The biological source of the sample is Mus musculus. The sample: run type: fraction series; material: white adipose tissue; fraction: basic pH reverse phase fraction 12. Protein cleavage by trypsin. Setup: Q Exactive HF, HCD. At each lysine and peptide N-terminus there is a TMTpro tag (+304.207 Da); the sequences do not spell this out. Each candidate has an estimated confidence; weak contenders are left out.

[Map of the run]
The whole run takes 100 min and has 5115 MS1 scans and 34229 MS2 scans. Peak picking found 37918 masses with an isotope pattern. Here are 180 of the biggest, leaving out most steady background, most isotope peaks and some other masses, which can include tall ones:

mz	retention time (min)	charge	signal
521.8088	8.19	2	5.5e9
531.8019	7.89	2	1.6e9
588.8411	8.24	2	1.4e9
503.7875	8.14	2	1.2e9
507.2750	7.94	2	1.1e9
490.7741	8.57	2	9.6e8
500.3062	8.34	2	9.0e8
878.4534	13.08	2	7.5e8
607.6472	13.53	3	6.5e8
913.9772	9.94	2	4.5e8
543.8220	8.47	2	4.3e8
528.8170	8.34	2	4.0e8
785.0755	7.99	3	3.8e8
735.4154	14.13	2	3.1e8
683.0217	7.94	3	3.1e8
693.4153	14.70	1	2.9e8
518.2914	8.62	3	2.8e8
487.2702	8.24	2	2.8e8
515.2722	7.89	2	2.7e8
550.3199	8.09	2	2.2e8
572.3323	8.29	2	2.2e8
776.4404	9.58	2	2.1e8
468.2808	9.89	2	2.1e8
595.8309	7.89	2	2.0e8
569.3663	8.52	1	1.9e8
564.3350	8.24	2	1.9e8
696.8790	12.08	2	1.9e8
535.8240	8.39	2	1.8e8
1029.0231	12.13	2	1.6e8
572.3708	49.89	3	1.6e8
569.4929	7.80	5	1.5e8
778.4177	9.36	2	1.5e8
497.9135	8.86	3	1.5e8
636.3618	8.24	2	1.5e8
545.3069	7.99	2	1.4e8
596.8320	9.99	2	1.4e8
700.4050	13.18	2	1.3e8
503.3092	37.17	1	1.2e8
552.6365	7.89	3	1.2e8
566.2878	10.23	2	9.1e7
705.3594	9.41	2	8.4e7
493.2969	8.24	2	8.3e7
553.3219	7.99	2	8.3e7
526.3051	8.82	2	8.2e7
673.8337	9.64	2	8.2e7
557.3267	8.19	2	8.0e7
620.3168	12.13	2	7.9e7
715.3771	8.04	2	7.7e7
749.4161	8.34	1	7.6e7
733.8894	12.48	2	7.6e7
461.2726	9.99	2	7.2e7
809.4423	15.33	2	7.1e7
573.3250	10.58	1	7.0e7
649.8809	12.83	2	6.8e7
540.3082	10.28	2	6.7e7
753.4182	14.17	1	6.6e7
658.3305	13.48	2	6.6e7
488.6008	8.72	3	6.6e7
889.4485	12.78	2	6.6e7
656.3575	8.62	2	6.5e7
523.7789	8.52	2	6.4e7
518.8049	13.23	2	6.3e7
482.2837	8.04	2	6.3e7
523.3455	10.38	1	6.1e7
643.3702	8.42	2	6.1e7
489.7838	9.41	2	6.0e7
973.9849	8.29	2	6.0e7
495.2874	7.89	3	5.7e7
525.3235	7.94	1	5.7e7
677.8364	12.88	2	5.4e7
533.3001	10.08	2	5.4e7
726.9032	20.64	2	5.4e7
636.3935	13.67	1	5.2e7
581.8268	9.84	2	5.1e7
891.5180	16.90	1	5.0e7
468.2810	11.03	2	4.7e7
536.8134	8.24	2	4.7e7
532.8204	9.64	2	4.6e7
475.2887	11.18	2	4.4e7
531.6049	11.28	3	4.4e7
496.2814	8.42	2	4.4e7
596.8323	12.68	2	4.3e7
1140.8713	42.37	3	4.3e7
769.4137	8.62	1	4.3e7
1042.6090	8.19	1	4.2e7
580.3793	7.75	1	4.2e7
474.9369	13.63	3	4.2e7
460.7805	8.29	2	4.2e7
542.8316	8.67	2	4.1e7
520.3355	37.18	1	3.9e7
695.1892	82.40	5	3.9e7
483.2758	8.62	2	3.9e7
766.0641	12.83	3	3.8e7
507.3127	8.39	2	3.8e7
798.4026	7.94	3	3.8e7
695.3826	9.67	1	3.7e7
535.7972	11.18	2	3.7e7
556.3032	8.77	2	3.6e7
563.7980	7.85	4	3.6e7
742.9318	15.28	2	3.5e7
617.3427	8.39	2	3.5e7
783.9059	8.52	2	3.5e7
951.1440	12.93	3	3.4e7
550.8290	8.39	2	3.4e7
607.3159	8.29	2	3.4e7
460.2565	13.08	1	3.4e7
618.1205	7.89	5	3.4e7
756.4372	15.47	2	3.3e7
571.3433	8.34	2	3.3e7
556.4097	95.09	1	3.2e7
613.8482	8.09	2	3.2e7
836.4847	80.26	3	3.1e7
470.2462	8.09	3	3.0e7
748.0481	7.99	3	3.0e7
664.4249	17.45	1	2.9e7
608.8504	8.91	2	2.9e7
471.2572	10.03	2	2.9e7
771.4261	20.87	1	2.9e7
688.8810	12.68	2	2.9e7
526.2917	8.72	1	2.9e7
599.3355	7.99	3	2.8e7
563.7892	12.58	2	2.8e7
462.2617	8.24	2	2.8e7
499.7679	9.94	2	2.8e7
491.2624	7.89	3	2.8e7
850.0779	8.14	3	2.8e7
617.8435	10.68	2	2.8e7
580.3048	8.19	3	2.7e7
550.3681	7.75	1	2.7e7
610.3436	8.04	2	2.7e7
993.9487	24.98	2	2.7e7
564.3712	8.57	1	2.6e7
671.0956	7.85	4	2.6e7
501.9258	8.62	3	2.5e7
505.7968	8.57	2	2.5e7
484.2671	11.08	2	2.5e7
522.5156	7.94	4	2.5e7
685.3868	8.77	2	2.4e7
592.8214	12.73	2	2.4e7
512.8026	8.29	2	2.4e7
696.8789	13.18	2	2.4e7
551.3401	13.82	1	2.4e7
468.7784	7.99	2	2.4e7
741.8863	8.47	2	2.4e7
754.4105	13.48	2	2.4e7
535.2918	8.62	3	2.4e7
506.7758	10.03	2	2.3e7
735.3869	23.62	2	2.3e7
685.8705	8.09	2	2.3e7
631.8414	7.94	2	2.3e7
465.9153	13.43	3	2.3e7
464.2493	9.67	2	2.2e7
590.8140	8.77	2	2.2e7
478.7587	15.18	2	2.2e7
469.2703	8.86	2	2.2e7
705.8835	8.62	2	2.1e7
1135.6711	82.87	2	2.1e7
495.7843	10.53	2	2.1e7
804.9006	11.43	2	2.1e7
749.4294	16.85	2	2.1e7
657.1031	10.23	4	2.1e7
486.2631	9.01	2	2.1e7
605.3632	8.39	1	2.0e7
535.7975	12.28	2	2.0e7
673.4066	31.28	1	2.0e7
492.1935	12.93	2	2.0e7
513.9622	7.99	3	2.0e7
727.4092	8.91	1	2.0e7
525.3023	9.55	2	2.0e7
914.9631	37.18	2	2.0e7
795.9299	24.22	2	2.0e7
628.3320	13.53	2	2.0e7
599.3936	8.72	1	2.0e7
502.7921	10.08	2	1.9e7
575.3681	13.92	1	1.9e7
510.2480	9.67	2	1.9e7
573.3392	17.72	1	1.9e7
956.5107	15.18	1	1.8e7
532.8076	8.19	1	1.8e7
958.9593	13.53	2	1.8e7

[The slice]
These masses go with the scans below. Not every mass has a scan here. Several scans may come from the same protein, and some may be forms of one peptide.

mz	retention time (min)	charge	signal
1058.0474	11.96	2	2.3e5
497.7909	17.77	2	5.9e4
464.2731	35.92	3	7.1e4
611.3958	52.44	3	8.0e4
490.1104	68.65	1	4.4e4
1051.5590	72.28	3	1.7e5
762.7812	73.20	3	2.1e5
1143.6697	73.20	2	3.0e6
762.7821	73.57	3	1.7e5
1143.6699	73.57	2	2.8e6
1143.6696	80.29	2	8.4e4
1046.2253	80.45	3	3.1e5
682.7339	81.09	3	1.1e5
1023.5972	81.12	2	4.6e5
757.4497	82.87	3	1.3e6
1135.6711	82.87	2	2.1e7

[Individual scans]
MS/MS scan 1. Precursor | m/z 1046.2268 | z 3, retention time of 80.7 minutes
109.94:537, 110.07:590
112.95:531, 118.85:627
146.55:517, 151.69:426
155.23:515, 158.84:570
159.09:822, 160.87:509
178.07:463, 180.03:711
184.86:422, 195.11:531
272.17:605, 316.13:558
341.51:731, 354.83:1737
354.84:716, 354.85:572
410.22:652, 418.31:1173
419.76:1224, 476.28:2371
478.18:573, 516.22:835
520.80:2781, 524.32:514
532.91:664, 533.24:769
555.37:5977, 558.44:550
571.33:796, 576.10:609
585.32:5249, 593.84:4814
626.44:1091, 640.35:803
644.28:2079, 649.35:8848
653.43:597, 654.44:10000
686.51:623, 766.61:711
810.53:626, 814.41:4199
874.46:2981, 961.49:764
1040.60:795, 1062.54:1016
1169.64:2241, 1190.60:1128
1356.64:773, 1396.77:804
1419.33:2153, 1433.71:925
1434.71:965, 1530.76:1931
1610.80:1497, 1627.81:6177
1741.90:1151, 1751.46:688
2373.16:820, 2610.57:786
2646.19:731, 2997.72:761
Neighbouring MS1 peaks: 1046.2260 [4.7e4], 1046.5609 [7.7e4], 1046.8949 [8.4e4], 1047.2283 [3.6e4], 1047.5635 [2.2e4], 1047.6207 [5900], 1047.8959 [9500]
Candidates:
- LHVPSMAEQVLPPGWQTSPAFTWPR [0.99]
Source protein: Amine oxidase (Aoc1l3, Q6WIZ7)
Fragment assignments: 272.17 (y2 +PR) | 874.46 (y7) | 961.49 (y8 +S) | 1062.54 (y9 +T) | 1190.60 (y10 +Q) | 1433.71 (y12 +GW) | 1530.76 (y13 +P) | 1627.81 (y14 +P) | 814.41 (y14²⁺) | 418.31 (b1 +L) | 555.37 (b2 +H) | 654.44 (b3 +V) | 419.76 (b5²⁺ +PS) | 1040.60 (b7 +MA) | 520.80 (b7²⁺) | 1169.64 (b8 +E) | 585.32 (b8²⁺) | 649.35 (b9²⁺ +Q) | 1396.77 (b10 +V) | 1610.80 (y14-NH3) | 476.28 (b6-H2O²⁺) | 640.35 (b9-H2O²⁺) | 626.44 (a3) | 195.11 (internal PP) | 316.13 (internal PSM) | 516.22 (internal PSMAE) | 644.28 (internal PSMAEQ) | 110.07 (Imm-H) | 159.09 (Imm-W) | 1434.71 (y12 iso1)

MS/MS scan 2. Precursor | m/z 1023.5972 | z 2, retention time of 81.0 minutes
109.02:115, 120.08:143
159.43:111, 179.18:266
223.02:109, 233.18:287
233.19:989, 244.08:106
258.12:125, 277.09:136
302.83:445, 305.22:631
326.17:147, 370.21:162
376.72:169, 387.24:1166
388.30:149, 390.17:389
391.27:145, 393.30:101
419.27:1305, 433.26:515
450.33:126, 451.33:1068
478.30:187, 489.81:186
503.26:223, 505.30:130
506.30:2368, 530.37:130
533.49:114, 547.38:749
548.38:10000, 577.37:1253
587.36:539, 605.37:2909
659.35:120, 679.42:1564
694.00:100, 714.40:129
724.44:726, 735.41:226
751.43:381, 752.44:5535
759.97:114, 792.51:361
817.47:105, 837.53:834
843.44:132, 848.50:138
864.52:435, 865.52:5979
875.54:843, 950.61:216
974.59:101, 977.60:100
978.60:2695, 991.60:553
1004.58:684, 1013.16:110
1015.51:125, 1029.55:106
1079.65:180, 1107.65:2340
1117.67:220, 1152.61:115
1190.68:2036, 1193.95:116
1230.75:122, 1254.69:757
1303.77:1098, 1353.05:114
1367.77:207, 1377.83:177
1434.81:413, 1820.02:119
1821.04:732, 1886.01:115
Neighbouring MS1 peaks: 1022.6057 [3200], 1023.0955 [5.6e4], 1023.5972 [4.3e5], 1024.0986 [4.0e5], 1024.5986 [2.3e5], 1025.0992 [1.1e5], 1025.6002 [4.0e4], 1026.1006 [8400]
Candidates:
- NSVFLIEM[+15.9949]LMPK [0.99]
Source protein: Amine oxidase (Aoc1l3, Q6WIZ7)
Fragment assignments: 451.33 (y1 +K) | 548.38 (y2 +P) | 679.42 (y3 +M) | 792.51 (y4 +L) | 419.27 (b1 +N) | 506.30 (b2 +S) | 605.37 (b3 +V) | 752.44 (b4 +F) | 865.52 (b5 +L) | 978.60 (b6 +I) | 1107.65 (b7 +E) | 1254.69 (b8 +M[+15.9949]) | 1367.77 (b9 +L) | 530.37 (y2-H2O) | 875.54 (y5-CH4SO) | 1004.58 (y6-CH4SO) | 1117.67 (y7-CH4SO) | 1230.75 (y8-CH4SO) | 1377.83 (y9-CH4SO) | 587.36 (b3-H2O) | 735.41 (b4-NH3) | 848.50 (b5-NH3) | 1190.68 (b8-CH4SO) | 1303.77 (b9-CH4SO) | 1434.81 (b10-CH4SO) | 391.27 (a1) | 478.30 (a2) | 577.37 (a3) | 724.44 (a4) | 837.53 (a5) | 950.61 (a6) | 1079.65 (a7) | 991.60 (precursor-CH4SO²⁺) | 277.09 (internal EM[+15.9949]) | 390.17 (internal IEM[+15.9949]) | 503.26 (internal LIEM[+15.9949]) | 120.08 (Imm-F)

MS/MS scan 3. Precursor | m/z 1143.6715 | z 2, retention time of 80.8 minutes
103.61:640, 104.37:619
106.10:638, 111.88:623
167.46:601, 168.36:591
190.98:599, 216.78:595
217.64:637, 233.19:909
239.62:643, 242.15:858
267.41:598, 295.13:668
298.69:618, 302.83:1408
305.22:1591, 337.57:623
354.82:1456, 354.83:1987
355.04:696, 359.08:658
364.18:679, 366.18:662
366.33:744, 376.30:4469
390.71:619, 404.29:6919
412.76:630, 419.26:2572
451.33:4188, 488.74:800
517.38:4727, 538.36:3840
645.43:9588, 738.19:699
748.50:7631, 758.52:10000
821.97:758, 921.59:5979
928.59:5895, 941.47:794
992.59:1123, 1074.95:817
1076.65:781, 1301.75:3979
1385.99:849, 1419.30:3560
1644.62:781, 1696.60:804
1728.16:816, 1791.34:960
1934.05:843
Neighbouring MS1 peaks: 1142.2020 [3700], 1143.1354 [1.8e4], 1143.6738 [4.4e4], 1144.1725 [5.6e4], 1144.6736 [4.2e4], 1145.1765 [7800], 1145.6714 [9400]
Candidates:
- VIQLYPEFPM[+15.9949]PISK [0.90]
Source protein: Amine oxidase (Aoc1l3, Q6WIZ7)
Fragment assignments: 451.33 (y1 +K) | 538.36 (y2 +S) | 748.50 (y4 +PI) | 992.59 (y6 +PM[+15.9949]) | 404.29 (b1 +V) | 517.38 (b2 +I) | 645.43 (b3 +Q) | 758.52 (b4 +L) | 921.59 (b5 +Y) | 928.59 (y6-CH4SO) | 1301.75 (y9-CH4SO) | 376.30 (a1) | 242.15 (internal IQ)

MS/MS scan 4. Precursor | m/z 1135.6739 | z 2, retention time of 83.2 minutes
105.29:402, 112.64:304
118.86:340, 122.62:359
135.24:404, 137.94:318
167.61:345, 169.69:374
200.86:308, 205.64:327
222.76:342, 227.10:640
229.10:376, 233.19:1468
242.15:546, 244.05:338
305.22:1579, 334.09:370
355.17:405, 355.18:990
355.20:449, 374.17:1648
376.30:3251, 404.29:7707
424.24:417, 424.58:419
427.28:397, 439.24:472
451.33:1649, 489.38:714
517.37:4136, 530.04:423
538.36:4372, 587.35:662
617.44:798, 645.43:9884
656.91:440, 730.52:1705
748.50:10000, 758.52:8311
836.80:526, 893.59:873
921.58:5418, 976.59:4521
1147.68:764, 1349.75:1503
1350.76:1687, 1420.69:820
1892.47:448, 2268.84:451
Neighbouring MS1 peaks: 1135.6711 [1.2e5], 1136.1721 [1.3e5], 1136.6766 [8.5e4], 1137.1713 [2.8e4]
Against scan 3, this peptide measures about 16.00 Da lighter. The peaks in common include that scan's b1, b2, b3, b4, b5, y1, y2 and y4. Shifted by that mass: scan 3's y6 to 976.59.
Candidates:
- VIQLYPEFPMPISK [0.90]
Source protein: Amine oxidase (Aoc1l3, Q6WIZ7)
Fragment assignments: 451.33 (y1 +K) | 538.36 (y2 +S) | 748.50 (y4 +PI) | 976.59 (y6 +PM) | 1349.75 (y9 +PEF) | 404.29 (b1 +V) | 517.37 (b2 +I) | 645.43 (b3 +Q) | 758.52 (b4 +L) | 921.58 (b5 +Y) | 1147.68 (b7 +PE) | 376.30 (a1) | 489.38 (a2) | 617.44 (a3) | 730.52 (a4) | 893.59 (a5) | 227.10 (internal PE) | 229.10 (internal PM) | 242.15 (internal IQ) | 374.17 (internal PEF) | 1350.76 (y9 iso1)

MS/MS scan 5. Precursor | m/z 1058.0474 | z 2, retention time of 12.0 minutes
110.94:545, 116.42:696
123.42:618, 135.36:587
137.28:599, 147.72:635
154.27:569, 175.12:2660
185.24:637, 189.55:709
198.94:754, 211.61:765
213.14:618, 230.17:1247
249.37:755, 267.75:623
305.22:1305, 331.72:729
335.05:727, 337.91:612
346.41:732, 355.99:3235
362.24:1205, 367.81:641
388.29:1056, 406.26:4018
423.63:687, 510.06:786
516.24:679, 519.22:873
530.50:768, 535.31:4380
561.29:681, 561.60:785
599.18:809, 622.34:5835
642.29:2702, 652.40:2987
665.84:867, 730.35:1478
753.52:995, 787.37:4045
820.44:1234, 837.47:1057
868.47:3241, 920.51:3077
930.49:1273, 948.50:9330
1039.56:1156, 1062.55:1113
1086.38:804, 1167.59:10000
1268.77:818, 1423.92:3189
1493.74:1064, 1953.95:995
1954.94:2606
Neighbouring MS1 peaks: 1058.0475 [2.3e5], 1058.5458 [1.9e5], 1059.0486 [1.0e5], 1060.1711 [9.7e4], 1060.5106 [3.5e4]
Candidates:
- TESPTQPSDTDKNS [0.99]
Source protein: U3 small nucleolar RNA-associated protein 15 homolog (Utp15, Q8C7V3)
Fragment assignments: 652.40 (y3 +KNS) | 868.47 (y5 +TD) | 1167.59 (y8 +PSD) | 1493.74 (y11 +PTQ) | 406.26 (b1 +T) | 535.31 (b2 +E) | 622.34 (b3 +S) | 820.44 (b5 +PT) | 948.50 (b6 +Q) | 930.49 (b6-H2O) | 920.51 (a6) | 305.22 (cleaved tag)

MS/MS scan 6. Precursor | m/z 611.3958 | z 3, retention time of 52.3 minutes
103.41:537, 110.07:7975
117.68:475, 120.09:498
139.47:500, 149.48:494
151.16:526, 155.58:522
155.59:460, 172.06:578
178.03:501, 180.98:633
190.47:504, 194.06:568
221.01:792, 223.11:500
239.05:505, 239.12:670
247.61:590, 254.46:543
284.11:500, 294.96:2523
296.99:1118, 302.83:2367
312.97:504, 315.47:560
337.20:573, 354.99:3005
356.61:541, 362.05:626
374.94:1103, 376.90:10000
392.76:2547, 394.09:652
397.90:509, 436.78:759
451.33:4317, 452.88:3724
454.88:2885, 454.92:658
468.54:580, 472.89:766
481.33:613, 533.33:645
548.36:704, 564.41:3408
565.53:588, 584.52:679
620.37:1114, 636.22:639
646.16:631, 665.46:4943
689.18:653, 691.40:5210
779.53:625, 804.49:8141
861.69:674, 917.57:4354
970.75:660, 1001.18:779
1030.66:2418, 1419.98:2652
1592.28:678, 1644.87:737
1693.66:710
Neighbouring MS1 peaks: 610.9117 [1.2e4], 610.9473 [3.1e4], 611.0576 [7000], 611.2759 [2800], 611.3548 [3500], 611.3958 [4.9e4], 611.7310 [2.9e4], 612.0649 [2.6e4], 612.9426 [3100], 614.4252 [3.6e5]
Candidates:
- VESALLLHTLK [0.99]
Source protein: Amine oxidase (Aoc1l3, Q6WIZ7)
Fragment assignments: 451.33 (y1 +K) | 564.41 (y2 +L) | 665.46 (y3 +T) | 533.33 (b2 +VE) | 620.37 (b3 +S) | 691.40 (b4 +A) | 804.49 (b5 +L) | 917.57 (b6 +L) | 1030.66 (b7 +L) | 392.76 (y4-H2O²⁺) | 239.12 (internal HT) | 110.07 (Imm-H)

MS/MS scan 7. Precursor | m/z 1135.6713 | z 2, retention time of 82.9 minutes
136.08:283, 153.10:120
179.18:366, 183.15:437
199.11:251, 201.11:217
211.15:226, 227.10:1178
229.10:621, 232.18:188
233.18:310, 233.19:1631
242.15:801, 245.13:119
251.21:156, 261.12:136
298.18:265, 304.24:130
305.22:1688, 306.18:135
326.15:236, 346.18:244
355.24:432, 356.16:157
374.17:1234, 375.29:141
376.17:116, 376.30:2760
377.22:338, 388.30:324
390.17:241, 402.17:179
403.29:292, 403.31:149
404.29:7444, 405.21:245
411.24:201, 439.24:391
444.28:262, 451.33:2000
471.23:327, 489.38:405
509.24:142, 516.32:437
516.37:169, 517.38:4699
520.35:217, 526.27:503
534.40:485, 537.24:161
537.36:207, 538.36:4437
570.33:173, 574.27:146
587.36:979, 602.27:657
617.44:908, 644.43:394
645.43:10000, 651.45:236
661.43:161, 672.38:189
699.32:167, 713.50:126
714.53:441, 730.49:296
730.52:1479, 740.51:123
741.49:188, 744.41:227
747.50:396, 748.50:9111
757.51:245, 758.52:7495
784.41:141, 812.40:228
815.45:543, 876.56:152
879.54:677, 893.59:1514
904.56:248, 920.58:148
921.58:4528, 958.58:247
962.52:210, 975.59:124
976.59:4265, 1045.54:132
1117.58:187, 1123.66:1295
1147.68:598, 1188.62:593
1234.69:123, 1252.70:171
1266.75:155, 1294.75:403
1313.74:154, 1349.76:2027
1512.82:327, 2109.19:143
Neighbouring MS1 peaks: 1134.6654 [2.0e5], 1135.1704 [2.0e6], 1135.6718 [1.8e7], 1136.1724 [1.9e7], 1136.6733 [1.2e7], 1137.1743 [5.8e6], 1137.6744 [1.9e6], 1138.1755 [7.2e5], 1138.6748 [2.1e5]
The same precursor as scan 4 and at about the same time. Recurring here: that scan's b4, b5, b7, y1, y2, y4, y6 and y9.
Candidates:
- VIQLYPEFPMPISK [0.99]
Source protein: Amine oxidase (Aoc1l3, Q6WIZ7)
Fragment assignments: 451.33 (y1 +K) | 538.36 (y2 +S) | 651.45 (y3 +I) | 748.50 (y4 +P) | 879.54 (y5 +M) | 976.59 (y6 +P) | 1123.66 (y7 +F) | 1252.70 (y8 +E) | 1349.76 (y9 +P) | 1512.82 (y10 +Y) | 404.29 (b1 +V) | 517.38 (b2 +I) | 645.43 (b3 +Q) | 758.52 (b4 +L) | 921.58 (b5 +Y) | 1147.68 (b7 +PE) | 1294.75 (b8 +F) | 520.35 (y2-H2O) | 730.49 (y4-H2O) | 958.58 (y6-H2O) | 1234.69 (y8-H2O) | 740.51 (b4-H2O) | 741.49 (b4-NH3) | 904.56 (b5-NH3) | 376.30 (a1) | 489.38 (a2) | 617.44 (a3) | 730.52 (a4) | 893.59 (a5) | 1266.75 (a8) | 183.15 (internal PI-CO) | 199.11 (internal PE-CO) | 201.11 (internal PM-CO) | 211.15 (internal PI) | 227.10 (internal PE) | 229.10 (internal PM) | 242.15 (internal IQ) | 245.13 (internal FP) | 261.12 (internal YP) | 298.18 (internal PIS) | 326.15 (internal PMP) | 355.24 (internal IQL) | 356.16 (internal PEF-H2O) | 374.17 (internal PEF) | 376.17 (internal FPM) | 390.17 (internal YPE) | 405.21 (internal QLY) | 439.24 (internal PMPI) | 471.23 (internal PEFP) | 537.24 (internal YPEF) | 602.27 (internal PEFPM) | 699.32 (internal PEFPMP) | 136.08 (Imm-Y)

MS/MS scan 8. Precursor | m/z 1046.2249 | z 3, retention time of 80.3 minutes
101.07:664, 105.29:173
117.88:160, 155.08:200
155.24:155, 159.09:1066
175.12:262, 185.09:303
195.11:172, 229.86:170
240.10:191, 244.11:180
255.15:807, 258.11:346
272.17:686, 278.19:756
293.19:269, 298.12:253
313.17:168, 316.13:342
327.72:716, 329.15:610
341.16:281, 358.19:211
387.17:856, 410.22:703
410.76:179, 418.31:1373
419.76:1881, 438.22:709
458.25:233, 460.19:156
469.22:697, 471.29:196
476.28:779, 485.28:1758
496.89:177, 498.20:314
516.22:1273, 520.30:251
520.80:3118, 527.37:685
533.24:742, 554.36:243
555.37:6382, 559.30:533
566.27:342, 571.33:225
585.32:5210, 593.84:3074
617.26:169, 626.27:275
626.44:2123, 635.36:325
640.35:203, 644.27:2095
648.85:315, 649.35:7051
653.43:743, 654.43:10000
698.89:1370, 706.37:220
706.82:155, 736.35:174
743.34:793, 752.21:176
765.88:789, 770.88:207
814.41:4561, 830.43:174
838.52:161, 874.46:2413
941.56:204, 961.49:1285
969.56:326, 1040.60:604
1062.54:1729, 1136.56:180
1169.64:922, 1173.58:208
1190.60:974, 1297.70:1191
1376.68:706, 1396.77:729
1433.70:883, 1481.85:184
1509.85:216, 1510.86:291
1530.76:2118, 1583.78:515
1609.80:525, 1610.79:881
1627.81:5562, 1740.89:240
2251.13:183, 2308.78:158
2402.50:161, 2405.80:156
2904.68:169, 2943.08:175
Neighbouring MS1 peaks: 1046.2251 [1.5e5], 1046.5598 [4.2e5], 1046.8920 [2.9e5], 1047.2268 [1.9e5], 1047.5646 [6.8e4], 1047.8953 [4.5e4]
Same precursor as scan 1 and at about the same time. The peaks in common include that scan's y7, y8, y9, y10, y12, y13, y14 and y14²⁺.
Candidates:
- LHVPSMAEQVLPPGWQTSPAFTWPR [0.99]
Source protein: Amine oxidase (Aoc1l3, Q6WIZ7)
Fragment assignments: 175.12 (y1 +R) | 272.17 (y2 +P) | 458.25 (y3 +W) | 559.30 (y4 +T) | 706.37 (y5 +F) | 874.46 (y7 +PA) | 961.49 (y8 +S) | 1062.54 (y9 +T) | 1190.60 (y10 +Q) | 1376.68 (y11 +W) | 1433.70 (y12 +G) | 1530.76 (y13 +P) | 765.88 (y13²⁺) | 1627.81 (y14 +P) | 814.41 (y14²⁺) | 1740.89 (y15 +L) | 418.31 (b1 +L) | 555.37 (b2 +H) | 278.19 (b2²⁺) | 654.43 (b3 +V) | 327.72 (b3²⁺) | 838.52 (b5 +PS) | 419.76 (b5²⁺) | 969.56 (b6 +M) | 485.28 (b6²⁺) | 1040.60 (b7 +A) | 520.80 (b7²⁺) | 1169.64 (b8 +E) | 585.32 (b8²⁺) | 1297.70 (b9 +Q) | 649.35 (b9²⁺) | 1396.77 (b10 +V) | 698.89 (b10²⁺) | 1509.85 (b11 +L) | 255.15 (y2-NH3) | 1173.58 (y10-NH3) | 1609.80 (y14-H2O) | 1610.79 (y14-NH3) | 410.76 (b5-H2O²⁺) | 476.28 (b6-H2O²⁺) | 640.35 (b9-H2O²⁺) | 527.37 (a2) | 626.44 (a3) | 941.56 (a6) | 1481.85 (a11) | 155.08 (internal PG) | 185.09 (internal PS) | 195.11 (internal PP) | 240.10 (internal EQ-H2O) | 244.11 (internal GW) | 258.11 (internal EQ) | 298.12 (internal PSM-H2O) | 316.13 (internal PSM) | 329.15 (internal AEQ) | 341.16 (internal PGW) | 387.17 (internal PSMA) | 438.22 (internal PPGW) | 460.19 (internal MAEQ) | 469.22 (internal PGWQ) | 516.22 (internal PSMAE) | 566.27 (internal PPGWQ) | 644.27 (internal PSMAEQ) | 101.07 (Imm-Q) | 159.09 (Imm-W) | 1510.86 (b11 iso1)

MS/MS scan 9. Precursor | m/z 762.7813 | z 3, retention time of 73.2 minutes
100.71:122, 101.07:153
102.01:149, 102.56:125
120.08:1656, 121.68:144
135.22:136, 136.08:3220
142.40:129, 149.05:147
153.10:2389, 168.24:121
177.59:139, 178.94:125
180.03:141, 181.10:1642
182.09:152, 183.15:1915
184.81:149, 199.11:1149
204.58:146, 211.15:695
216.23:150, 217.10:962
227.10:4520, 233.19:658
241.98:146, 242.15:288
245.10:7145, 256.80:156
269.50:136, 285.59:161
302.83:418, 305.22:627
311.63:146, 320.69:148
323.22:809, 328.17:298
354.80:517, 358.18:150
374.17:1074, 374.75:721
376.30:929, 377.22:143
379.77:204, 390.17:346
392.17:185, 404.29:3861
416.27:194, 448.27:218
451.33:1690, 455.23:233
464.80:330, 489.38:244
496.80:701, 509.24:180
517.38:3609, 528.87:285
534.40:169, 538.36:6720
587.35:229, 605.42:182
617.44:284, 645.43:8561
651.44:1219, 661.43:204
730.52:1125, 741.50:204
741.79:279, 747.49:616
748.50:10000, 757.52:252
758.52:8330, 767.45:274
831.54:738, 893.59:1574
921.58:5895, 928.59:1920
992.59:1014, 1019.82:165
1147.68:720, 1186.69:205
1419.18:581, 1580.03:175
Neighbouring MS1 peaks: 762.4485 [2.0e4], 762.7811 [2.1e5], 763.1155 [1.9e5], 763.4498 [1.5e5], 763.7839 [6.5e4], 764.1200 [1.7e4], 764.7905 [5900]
The same neutral mass as scan 3, at another charge, but 8 min earlier. The peaks in common include that scan's b2, b3, b4, b5, y1, y2, y4 and y6.
Candidates:
- VIQLYPEFPM[+15.9949]PISK [0.99]
Source protein: Amine oxidase (Aoc1l3, Q6WIZ7)
Fragment assignments: 451.33 (y1 +K) | 538.36 (y2 +S) | 651.44 (y3 +I) | 748.50 (y4 +P) | 374.75 (y4²⁺) | 448.27 (y5²⁺ +M[+15.9949]) | 992.59 (y6 +P) | 496.80 (y6²⁺) | 404.29 (b1 +V) | 517.38 (b2 +I) | 645.43 (b3 +Q) | 758.52 (b4 +L) | 921.58 (b5 +Y) | 1147.68 (b7 +PE) | 831.54 (y5-CH4SO) | 416.27 (y5-CH4SO²⁺) | 928.59 (y6-CH4SO) | 464.80 (y6-CH4SO²⁺) | 741.50 (b4-NH3) | 376.30 (a1) | 489.38 (a2) | 617.44 (a3) | 730.52 (a4) | 893.59 (a5) | 183.15 (internal PI-CO) | 199.11 (internal PE-CO) | 211.15 (internal PI) | 217.10 (internal PM[+15.9949]-CO) | 227.10 (internal PE) | 242.15 (internal IQ) | 245.10 (internal PM[+15.9949]) | 374.17 (internal PEF) | 390.17 (internal YPE) | 392.17 (internal FPM[+15.9949]) | 455.23 (internal PM[+15.9949]PI) | 101.07 (Imm-Q) | 120.08 (Imm-F) | 136.08 (Imm-Y)

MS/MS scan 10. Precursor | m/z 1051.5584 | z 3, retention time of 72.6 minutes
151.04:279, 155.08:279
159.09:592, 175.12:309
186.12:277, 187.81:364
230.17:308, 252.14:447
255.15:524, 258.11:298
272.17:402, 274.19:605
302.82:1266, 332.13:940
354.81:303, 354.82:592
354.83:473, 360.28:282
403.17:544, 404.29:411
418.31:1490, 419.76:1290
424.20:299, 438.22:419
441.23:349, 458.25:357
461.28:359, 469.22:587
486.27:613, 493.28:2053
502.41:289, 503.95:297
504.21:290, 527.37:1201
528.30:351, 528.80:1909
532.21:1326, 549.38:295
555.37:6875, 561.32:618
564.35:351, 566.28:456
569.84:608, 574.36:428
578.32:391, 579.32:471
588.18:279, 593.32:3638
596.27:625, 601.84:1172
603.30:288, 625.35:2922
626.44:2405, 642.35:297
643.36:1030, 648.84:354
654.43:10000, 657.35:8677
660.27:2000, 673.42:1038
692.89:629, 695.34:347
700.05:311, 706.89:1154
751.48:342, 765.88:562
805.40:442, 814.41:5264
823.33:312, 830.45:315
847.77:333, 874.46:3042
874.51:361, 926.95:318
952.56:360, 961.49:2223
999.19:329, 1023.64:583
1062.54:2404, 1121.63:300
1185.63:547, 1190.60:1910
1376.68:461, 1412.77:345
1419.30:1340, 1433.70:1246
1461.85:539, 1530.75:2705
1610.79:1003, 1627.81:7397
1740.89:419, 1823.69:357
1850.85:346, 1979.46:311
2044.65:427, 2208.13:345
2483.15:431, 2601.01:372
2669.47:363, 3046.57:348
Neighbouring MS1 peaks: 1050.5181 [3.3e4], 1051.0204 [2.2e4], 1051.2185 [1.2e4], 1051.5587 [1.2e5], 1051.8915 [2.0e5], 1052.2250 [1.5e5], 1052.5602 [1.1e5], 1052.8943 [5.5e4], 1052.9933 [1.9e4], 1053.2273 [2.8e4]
Against scan 1, this peptide measures about 15.99 Da heavier. Shared peaks include scan 1's y7, y8, y9, y10, y12, y13, y14 and y14²⁺. Shifted by that mass, divided by the ion's charge: that scan's b7²⁺ to 528.80, b8 to 1185.63, b8²⁺ to 593.32, b9²⁺ to 657.35, b10 to 1412.77.
Candidates:
- LHVPSM[+15.9949]AEQVLPPGWQTSPAFTWPR [0.99]
Source protein: Amine oxidase (Aoc1l3, Q6WIZ7)
Fragment assignments: 175.12 (y1 +R) | 272.17 (y2 +P) | 458.25 (y3 +W) | 874.46 (y7) | 961.49 (y8 +S) | 1062.54 (y9 +T) | 1190.60 (y10 +Q) | 1376.68 (y11 +W) | 1433.70 (y12 +G) | 1530.75 (y13 +P) | 765.88 (y13²⁺) | 1627.81 (y14 +P) | 814.41 (y14²⁺) | 1740.89 (y15 +L) | 418.31 (b1 +L) | 555.37 (b2 +H) | 654.43 (b3 +V) | 751.48 (b4 +P) | 419.76 (b5²⁺ +S) | 493.28 (b6²⁺ +M[+15.9949]) | 528.80 (b7²⁺ +A) | 1185.63 (b8 +E) | 593.32 (b8²⁺) | 657.35 (b9²⁺ +Q) | 1412.77 (b10 +V) | 706.89 (b10²⁺) | 255.15 (y2-NH3) | 441.23 (y3-NH3) | 1610.79 (y14-NH3) | 805.40 (y14-H2O²⁺) | 1121.63 (b8-CH4SO) | 648.84 (b9-NH3²⁺) | 1461.85 (b11-CH4SO) | 527.37 (a2) | 626.44 (a3) | 155.08 (internal PG) | 252.14 (internal PPG) | 258.11 (internal EQ) | 332.13 (internal PSM[+15.9949]) | 403.17 (internal PSM[+15.9949]A) | 438.22 (internal PPGW) | 469.22 (internal PGWQ) | 532.21 (internal PSM[+15.9949]AE) | 566.28 (internal PPGWQ) | 603.30 (internal PAFTW) | 660.27 (internal PSM[+15.9949]AEQ) | 159.09 (Imm-W)

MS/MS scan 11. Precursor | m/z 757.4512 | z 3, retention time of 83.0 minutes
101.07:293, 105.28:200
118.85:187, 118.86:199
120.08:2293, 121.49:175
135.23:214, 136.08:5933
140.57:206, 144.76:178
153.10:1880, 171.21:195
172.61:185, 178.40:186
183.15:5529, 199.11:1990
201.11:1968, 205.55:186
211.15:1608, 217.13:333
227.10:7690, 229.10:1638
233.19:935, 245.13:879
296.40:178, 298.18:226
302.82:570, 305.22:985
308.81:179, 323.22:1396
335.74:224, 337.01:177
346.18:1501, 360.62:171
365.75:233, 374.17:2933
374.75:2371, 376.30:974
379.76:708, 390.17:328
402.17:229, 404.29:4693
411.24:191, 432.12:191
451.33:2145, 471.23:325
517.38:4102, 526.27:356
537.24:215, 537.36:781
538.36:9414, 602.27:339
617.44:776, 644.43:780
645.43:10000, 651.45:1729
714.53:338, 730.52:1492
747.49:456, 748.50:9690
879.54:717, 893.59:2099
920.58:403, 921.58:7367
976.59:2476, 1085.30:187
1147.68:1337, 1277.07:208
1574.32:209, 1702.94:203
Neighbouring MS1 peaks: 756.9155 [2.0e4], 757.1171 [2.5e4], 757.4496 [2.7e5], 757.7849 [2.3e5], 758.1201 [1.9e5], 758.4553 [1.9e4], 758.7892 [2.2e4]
The same neutral mass as scan 4, at another charge and at about the same time. Shared peaks include scan 4's b2, b3, b5, b7, y1, y2, y4 and y6.
Candidates:
- VIQLYPEFPMPISK [0.99]
Source protein: Amine oxidase (Aoc1l3, Q6WIZ7)
Fragment assignments: 451.33 (y1 +K) | 538.36 (y2 +S) | 651.45 (y3 +I) | 748.50 (y4 +P) | 374.75 (y4²⁺) | 879.54 (y5 +M) | 976.59 (y6 +P) | 404.29 (b1 +V) | 517.38 (b2 +I) | 645.43 (b3 +Q) | 921.58 (b5 +LY) | 1147.68 (b7 +PE) | 365.75 (y4-H2O²⁺) | 376.30 (a1) | 617.44 (a3) | 893.59 (a5) | 183.15 (internal PI-CO) | 199.11 (internal PE-CO) | 201.11 (internal PM-CO) | 211.15 (internal PI) | 217.13 (internal FP-CO) | 227.10 (internal PE) | 229.10 (internal PM) | 245.13 (internal FP) | 374.17 (internal PEF) | 602.27 (internal PEFPM) | 101.07 (Imm-Q) | 120.08 (Imm-F) | 136.08 (Imm-Y)

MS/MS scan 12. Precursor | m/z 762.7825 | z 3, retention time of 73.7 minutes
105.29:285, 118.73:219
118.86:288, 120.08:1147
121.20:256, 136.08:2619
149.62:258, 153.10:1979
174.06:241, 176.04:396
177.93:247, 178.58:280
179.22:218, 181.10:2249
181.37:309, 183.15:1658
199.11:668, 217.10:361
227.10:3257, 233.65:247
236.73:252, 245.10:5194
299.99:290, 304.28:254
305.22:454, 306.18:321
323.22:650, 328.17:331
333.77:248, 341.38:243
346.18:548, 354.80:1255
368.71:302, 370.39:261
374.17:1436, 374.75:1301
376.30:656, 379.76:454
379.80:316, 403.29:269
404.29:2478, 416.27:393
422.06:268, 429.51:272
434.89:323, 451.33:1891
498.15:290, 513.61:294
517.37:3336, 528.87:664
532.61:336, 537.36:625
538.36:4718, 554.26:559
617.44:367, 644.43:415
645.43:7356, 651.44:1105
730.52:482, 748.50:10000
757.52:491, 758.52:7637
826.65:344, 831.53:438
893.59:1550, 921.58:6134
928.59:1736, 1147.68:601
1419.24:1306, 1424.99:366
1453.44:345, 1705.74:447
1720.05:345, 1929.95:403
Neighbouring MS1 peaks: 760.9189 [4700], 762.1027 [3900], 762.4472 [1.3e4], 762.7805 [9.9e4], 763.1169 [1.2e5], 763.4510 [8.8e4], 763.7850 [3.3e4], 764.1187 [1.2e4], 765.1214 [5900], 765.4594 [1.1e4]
The same neutral mass as scan 3, at another charge, but 7 min earlier. Shared peaks include that scan's b1, b2, b3, b4, b5, y1, y2 and y4.
Candidates:
- VIQLYPEFPM[+15.9949]PISK [0.99]
Source protein: Amine oxidase (Aoc1l3, Q6WIZ7)
Fragment assignments: 451.33 (y1 +K) | 538.36 (y2 +S) | 651.44 (y3 +I) | 748.50 (y4 +P) | 374.75 (y4²⁺) | 404.29 (b1 +V) | 517.37 (b2 +I) | 645.43 (b3 +Q) | 758.52 (b4 +L) | 921.58 (b5 +Y) | 1147.68 (b7 +PE) | 831.53 (y5-CH4SO) | 928.59 (y6-CH4SO) | 376.30 (a1) | 617.44 (a3) | 730.52 (a4) | 893.59 (a5) | 199.11 (internal PE-CO) | 217.10 (internal PM[+15.9949]-CO) | 227.10 (internal PE) | 245.10 (internal PM[+15.9949]) | 374.17 (internal PEF) | 120.08 (Imm-F) | 136.08 (Imm-Y)

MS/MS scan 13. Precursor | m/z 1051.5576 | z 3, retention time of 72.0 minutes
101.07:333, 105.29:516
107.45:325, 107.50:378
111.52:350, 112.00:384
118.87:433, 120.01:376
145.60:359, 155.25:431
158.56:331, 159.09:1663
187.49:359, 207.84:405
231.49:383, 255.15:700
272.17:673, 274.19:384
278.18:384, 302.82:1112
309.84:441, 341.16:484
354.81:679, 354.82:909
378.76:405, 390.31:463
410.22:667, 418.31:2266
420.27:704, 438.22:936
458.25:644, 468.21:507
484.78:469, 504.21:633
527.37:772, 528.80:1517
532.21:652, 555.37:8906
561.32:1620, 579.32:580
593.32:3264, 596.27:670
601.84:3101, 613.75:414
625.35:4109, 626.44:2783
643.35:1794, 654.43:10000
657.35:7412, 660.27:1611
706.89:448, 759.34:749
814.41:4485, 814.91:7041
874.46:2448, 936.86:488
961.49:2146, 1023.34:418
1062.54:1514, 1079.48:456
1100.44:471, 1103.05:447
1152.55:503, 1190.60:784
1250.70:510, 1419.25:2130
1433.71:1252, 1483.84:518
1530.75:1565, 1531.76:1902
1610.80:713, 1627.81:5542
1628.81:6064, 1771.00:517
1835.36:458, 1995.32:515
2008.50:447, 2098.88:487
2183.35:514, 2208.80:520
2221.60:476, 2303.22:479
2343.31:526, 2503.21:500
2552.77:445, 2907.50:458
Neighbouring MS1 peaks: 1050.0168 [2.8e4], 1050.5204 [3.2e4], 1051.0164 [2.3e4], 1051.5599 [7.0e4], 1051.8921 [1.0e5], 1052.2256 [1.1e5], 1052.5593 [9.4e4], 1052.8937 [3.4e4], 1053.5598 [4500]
Same precursor as scan 10. Recurring here: scan 10's y7, y8, y9, y10, y12, y13, y14 and y14²⁺.
Candidates:
- LHVPSM[+15.9949]AEQVLPPGWQTSPAFTWPR [0.99]
Source protein: Amine oxidase (Aoc1l3, Q6WIZ7)
Fragment assignments: 272.17 (y2 +PR) | 458.25 (y3 +W) | 874.46 (y7) | 961.49 (y8 +S) | 1062.54 (y9 +T) | 1190.60 (y10 +Q) | 1433.71 (y12 +GW) | 1530.75 (y13 +P) | 1627.81 (y14 +P) | 814.41 (y14²⁺) | 418.31 (b1 +L) | 555.37 (b2 +H) | 278.18 (b2²⁺) | 654.43 (b3 +V) | 528.80 (b7²⁺) | 593.32 (b8²⁺ +E) | 657.35 (b9²⁺ +Q) | 706.89 (b10²⁺ +V) | 255.15 (y2-NH3) | 1610.80 (y14-NH3) | 390.31 (a1) | 527.37 (a2) | 626.44 (a3) | 341.16 (internal PGW) | 438.22 (internal PPGW) | 532.21 (internal PSM[+15.9949]AE) | 660.27 (internal PSM[+15.9949]AEQ) | 101.07 (Imm-Q) | 159.09 (Imm-W) | 814.91 (y14²⁺ iso1) | 1531.76 (y13 iso1) | 1628.81 (y14 iso1)

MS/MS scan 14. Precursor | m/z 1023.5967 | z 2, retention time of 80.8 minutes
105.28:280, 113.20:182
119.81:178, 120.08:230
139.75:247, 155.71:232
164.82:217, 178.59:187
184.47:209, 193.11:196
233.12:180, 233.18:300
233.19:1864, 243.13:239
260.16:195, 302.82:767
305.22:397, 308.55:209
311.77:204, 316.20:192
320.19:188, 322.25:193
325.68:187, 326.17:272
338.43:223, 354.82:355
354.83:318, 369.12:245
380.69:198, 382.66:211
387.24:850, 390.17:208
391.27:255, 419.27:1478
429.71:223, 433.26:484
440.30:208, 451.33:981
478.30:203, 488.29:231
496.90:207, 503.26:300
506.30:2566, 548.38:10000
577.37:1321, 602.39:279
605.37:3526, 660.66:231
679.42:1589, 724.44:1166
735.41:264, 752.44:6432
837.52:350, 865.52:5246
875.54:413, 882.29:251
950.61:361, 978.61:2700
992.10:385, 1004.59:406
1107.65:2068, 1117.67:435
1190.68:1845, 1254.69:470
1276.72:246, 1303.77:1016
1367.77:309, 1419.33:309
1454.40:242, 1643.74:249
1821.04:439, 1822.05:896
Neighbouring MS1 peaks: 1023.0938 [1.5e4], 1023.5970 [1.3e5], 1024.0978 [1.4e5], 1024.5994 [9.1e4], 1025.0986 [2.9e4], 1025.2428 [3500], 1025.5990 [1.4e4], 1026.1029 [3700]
Same precursor as scan 2 and at about the same time. The peaks in common include scan 2's b5, b6, b7, b8, b9, y1, y2 and y3.
Candidates:
- NSVFLIEM[+15.9949]LMPK [0.99]
Source protein: Amine oxidase (Aoc1l3, Q6WIZ7)
Fragment assignments: 451.33 (y1 +K) | 548.38 (y2 +P) | 679.42 (y3 +M) | 419.27 (b1 +N) | 506.30 (b2 +S) | 605.37 (b3 +V) | 752.44 (b4 +F) | 865.52 (b5 +L) | 978.61 (b6 +I) | 1107.65 (b7 +E) | 1254.69 (b8 +M[+15.9949]) | 1367.77 (b9 +L) | 875.54 (y5-CH4SO) | 1004.59 (y6-CH4SO) | 1117.67 (y7-CH4SO) | 488.29 (b2-H2O) | 735.41 (b4-NH3) | 1190.68 (b8-CH4SO) | 1303.77 (b9-CH4SO) | 391.27 (a1) | 478.30 (a2) | 577.37 (a3) | 724.44 (a4) | 837.52 (a5) | 950.61 (a6) | 243.13 (internal IE) | 390.17 (internal IEM[+15.9949]) | 503.26 (internal LIEM[+15.9949]) | 120.08 (Imm-F)

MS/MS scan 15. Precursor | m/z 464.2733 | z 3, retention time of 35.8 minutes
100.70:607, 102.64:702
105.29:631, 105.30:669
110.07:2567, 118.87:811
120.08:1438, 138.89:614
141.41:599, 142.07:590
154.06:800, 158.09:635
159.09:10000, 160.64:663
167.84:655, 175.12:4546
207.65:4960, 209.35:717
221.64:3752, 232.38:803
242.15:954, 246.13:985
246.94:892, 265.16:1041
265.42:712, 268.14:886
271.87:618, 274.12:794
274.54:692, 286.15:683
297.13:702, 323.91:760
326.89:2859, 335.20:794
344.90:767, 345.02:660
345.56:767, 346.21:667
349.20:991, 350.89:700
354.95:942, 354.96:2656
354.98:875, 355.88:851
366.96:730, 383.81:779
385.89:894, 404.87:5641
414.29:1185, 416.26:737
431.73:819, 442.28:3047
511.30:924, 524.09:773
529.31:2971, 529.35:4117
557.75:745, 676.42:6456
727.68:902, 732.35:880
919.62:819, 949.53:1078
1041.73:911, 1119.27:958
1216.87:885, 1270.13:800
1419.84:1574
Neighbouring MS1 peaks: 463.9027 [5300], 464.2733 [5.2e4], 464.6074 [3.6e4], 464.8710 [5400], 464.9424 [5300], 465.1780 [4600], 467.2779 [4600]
Candidates:
- HSWFLLQR [0.99]
Source protein: Amine oxidase (Aoc1l3, Q6WIZ7)
Fragment assignments: 175.12 (y1 +R) | 416.26 (y3 +LQ) | 529.35 (y4 +L) | 676.42 (y5 +F) | 949.53 (y7 +SW) | 442.28 (b1 +H) | 221.64 (b1²⁺) | 529.31 (b2 +S) | 265.16 (b2²⁺) | 431.73 (b4²⁺ +WF) | 158.09 (y1-NH3) | 286.15 (y2-NH3) | 511.30 (b2-H2O) | 349.20 (b3-H2O²⁺) | 414.29 (a1) | 242.15 (internal LQ) | 246.13 (internal SW-CO) | 274.12 (internal SW) | 110.07 (Imm-H) | 120.08 (Imm-F) | 159.09 (Imm-W)

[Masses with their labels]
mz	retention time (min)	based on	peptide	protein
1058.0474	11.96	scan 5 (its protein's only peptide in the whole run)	TESPTQPSDTDKNS	Utp15 (rests on one peptide)
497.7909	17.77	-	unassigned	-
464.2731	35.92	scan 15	HSWFLLQR	Aoc1l3
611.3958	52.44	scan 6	VESALLLHTLK	Aoc1l3
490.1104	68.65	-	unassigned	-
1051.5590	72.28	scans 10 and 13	LHVPSM[+15.9949]AEQVLPPGWQTSPAFTWPR	Aoc1l3
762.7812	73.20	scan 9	VIQLYPEFPM[+15.9949]PISK	Aoc1l3
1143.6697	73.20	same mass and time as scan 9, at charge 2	VIQLYPEFPM[+15.9949]PISK	Aoc1l3
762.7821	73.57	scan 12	VIQLYPEFPM[+15.9949]PISK	Aoc1l3
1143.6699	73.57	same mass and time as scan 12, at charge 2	VIQLYPEFPM[+15.9949]PISK	Aoc1l3
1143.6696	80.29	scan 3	VIQLYPEFPM[+15.9949]PISK	Aoc1l3
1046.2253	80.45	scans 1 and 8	LHVPSMAEQVLPPGWQTSPAFTWPR	Aoc1l3
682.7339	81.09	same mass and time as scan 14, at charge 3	NSVFLIEM[+15.9949]LMPK	Aoc1l3
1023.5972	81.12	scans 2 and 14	NSVFLIEM[+15.9949]LMPK	Aoc1l3
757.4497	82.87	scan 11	VIQLYPEFPMPISK	Aoc1l3
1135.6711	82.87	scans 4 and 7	VIQLYPEFPMPISK	Aoc1l3

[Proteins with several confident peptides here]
- Scans 1, 2, 3, 4, 6, 7, 8, 9, 10, 11, 12, 13, 14 and 15: 5 peptides of Amine oxidase (Aoc1l3, Q6WIZ7). These scans cover residues 72-83, 151-161, 203-210, 302-315 and 696-720 of its 820 residues.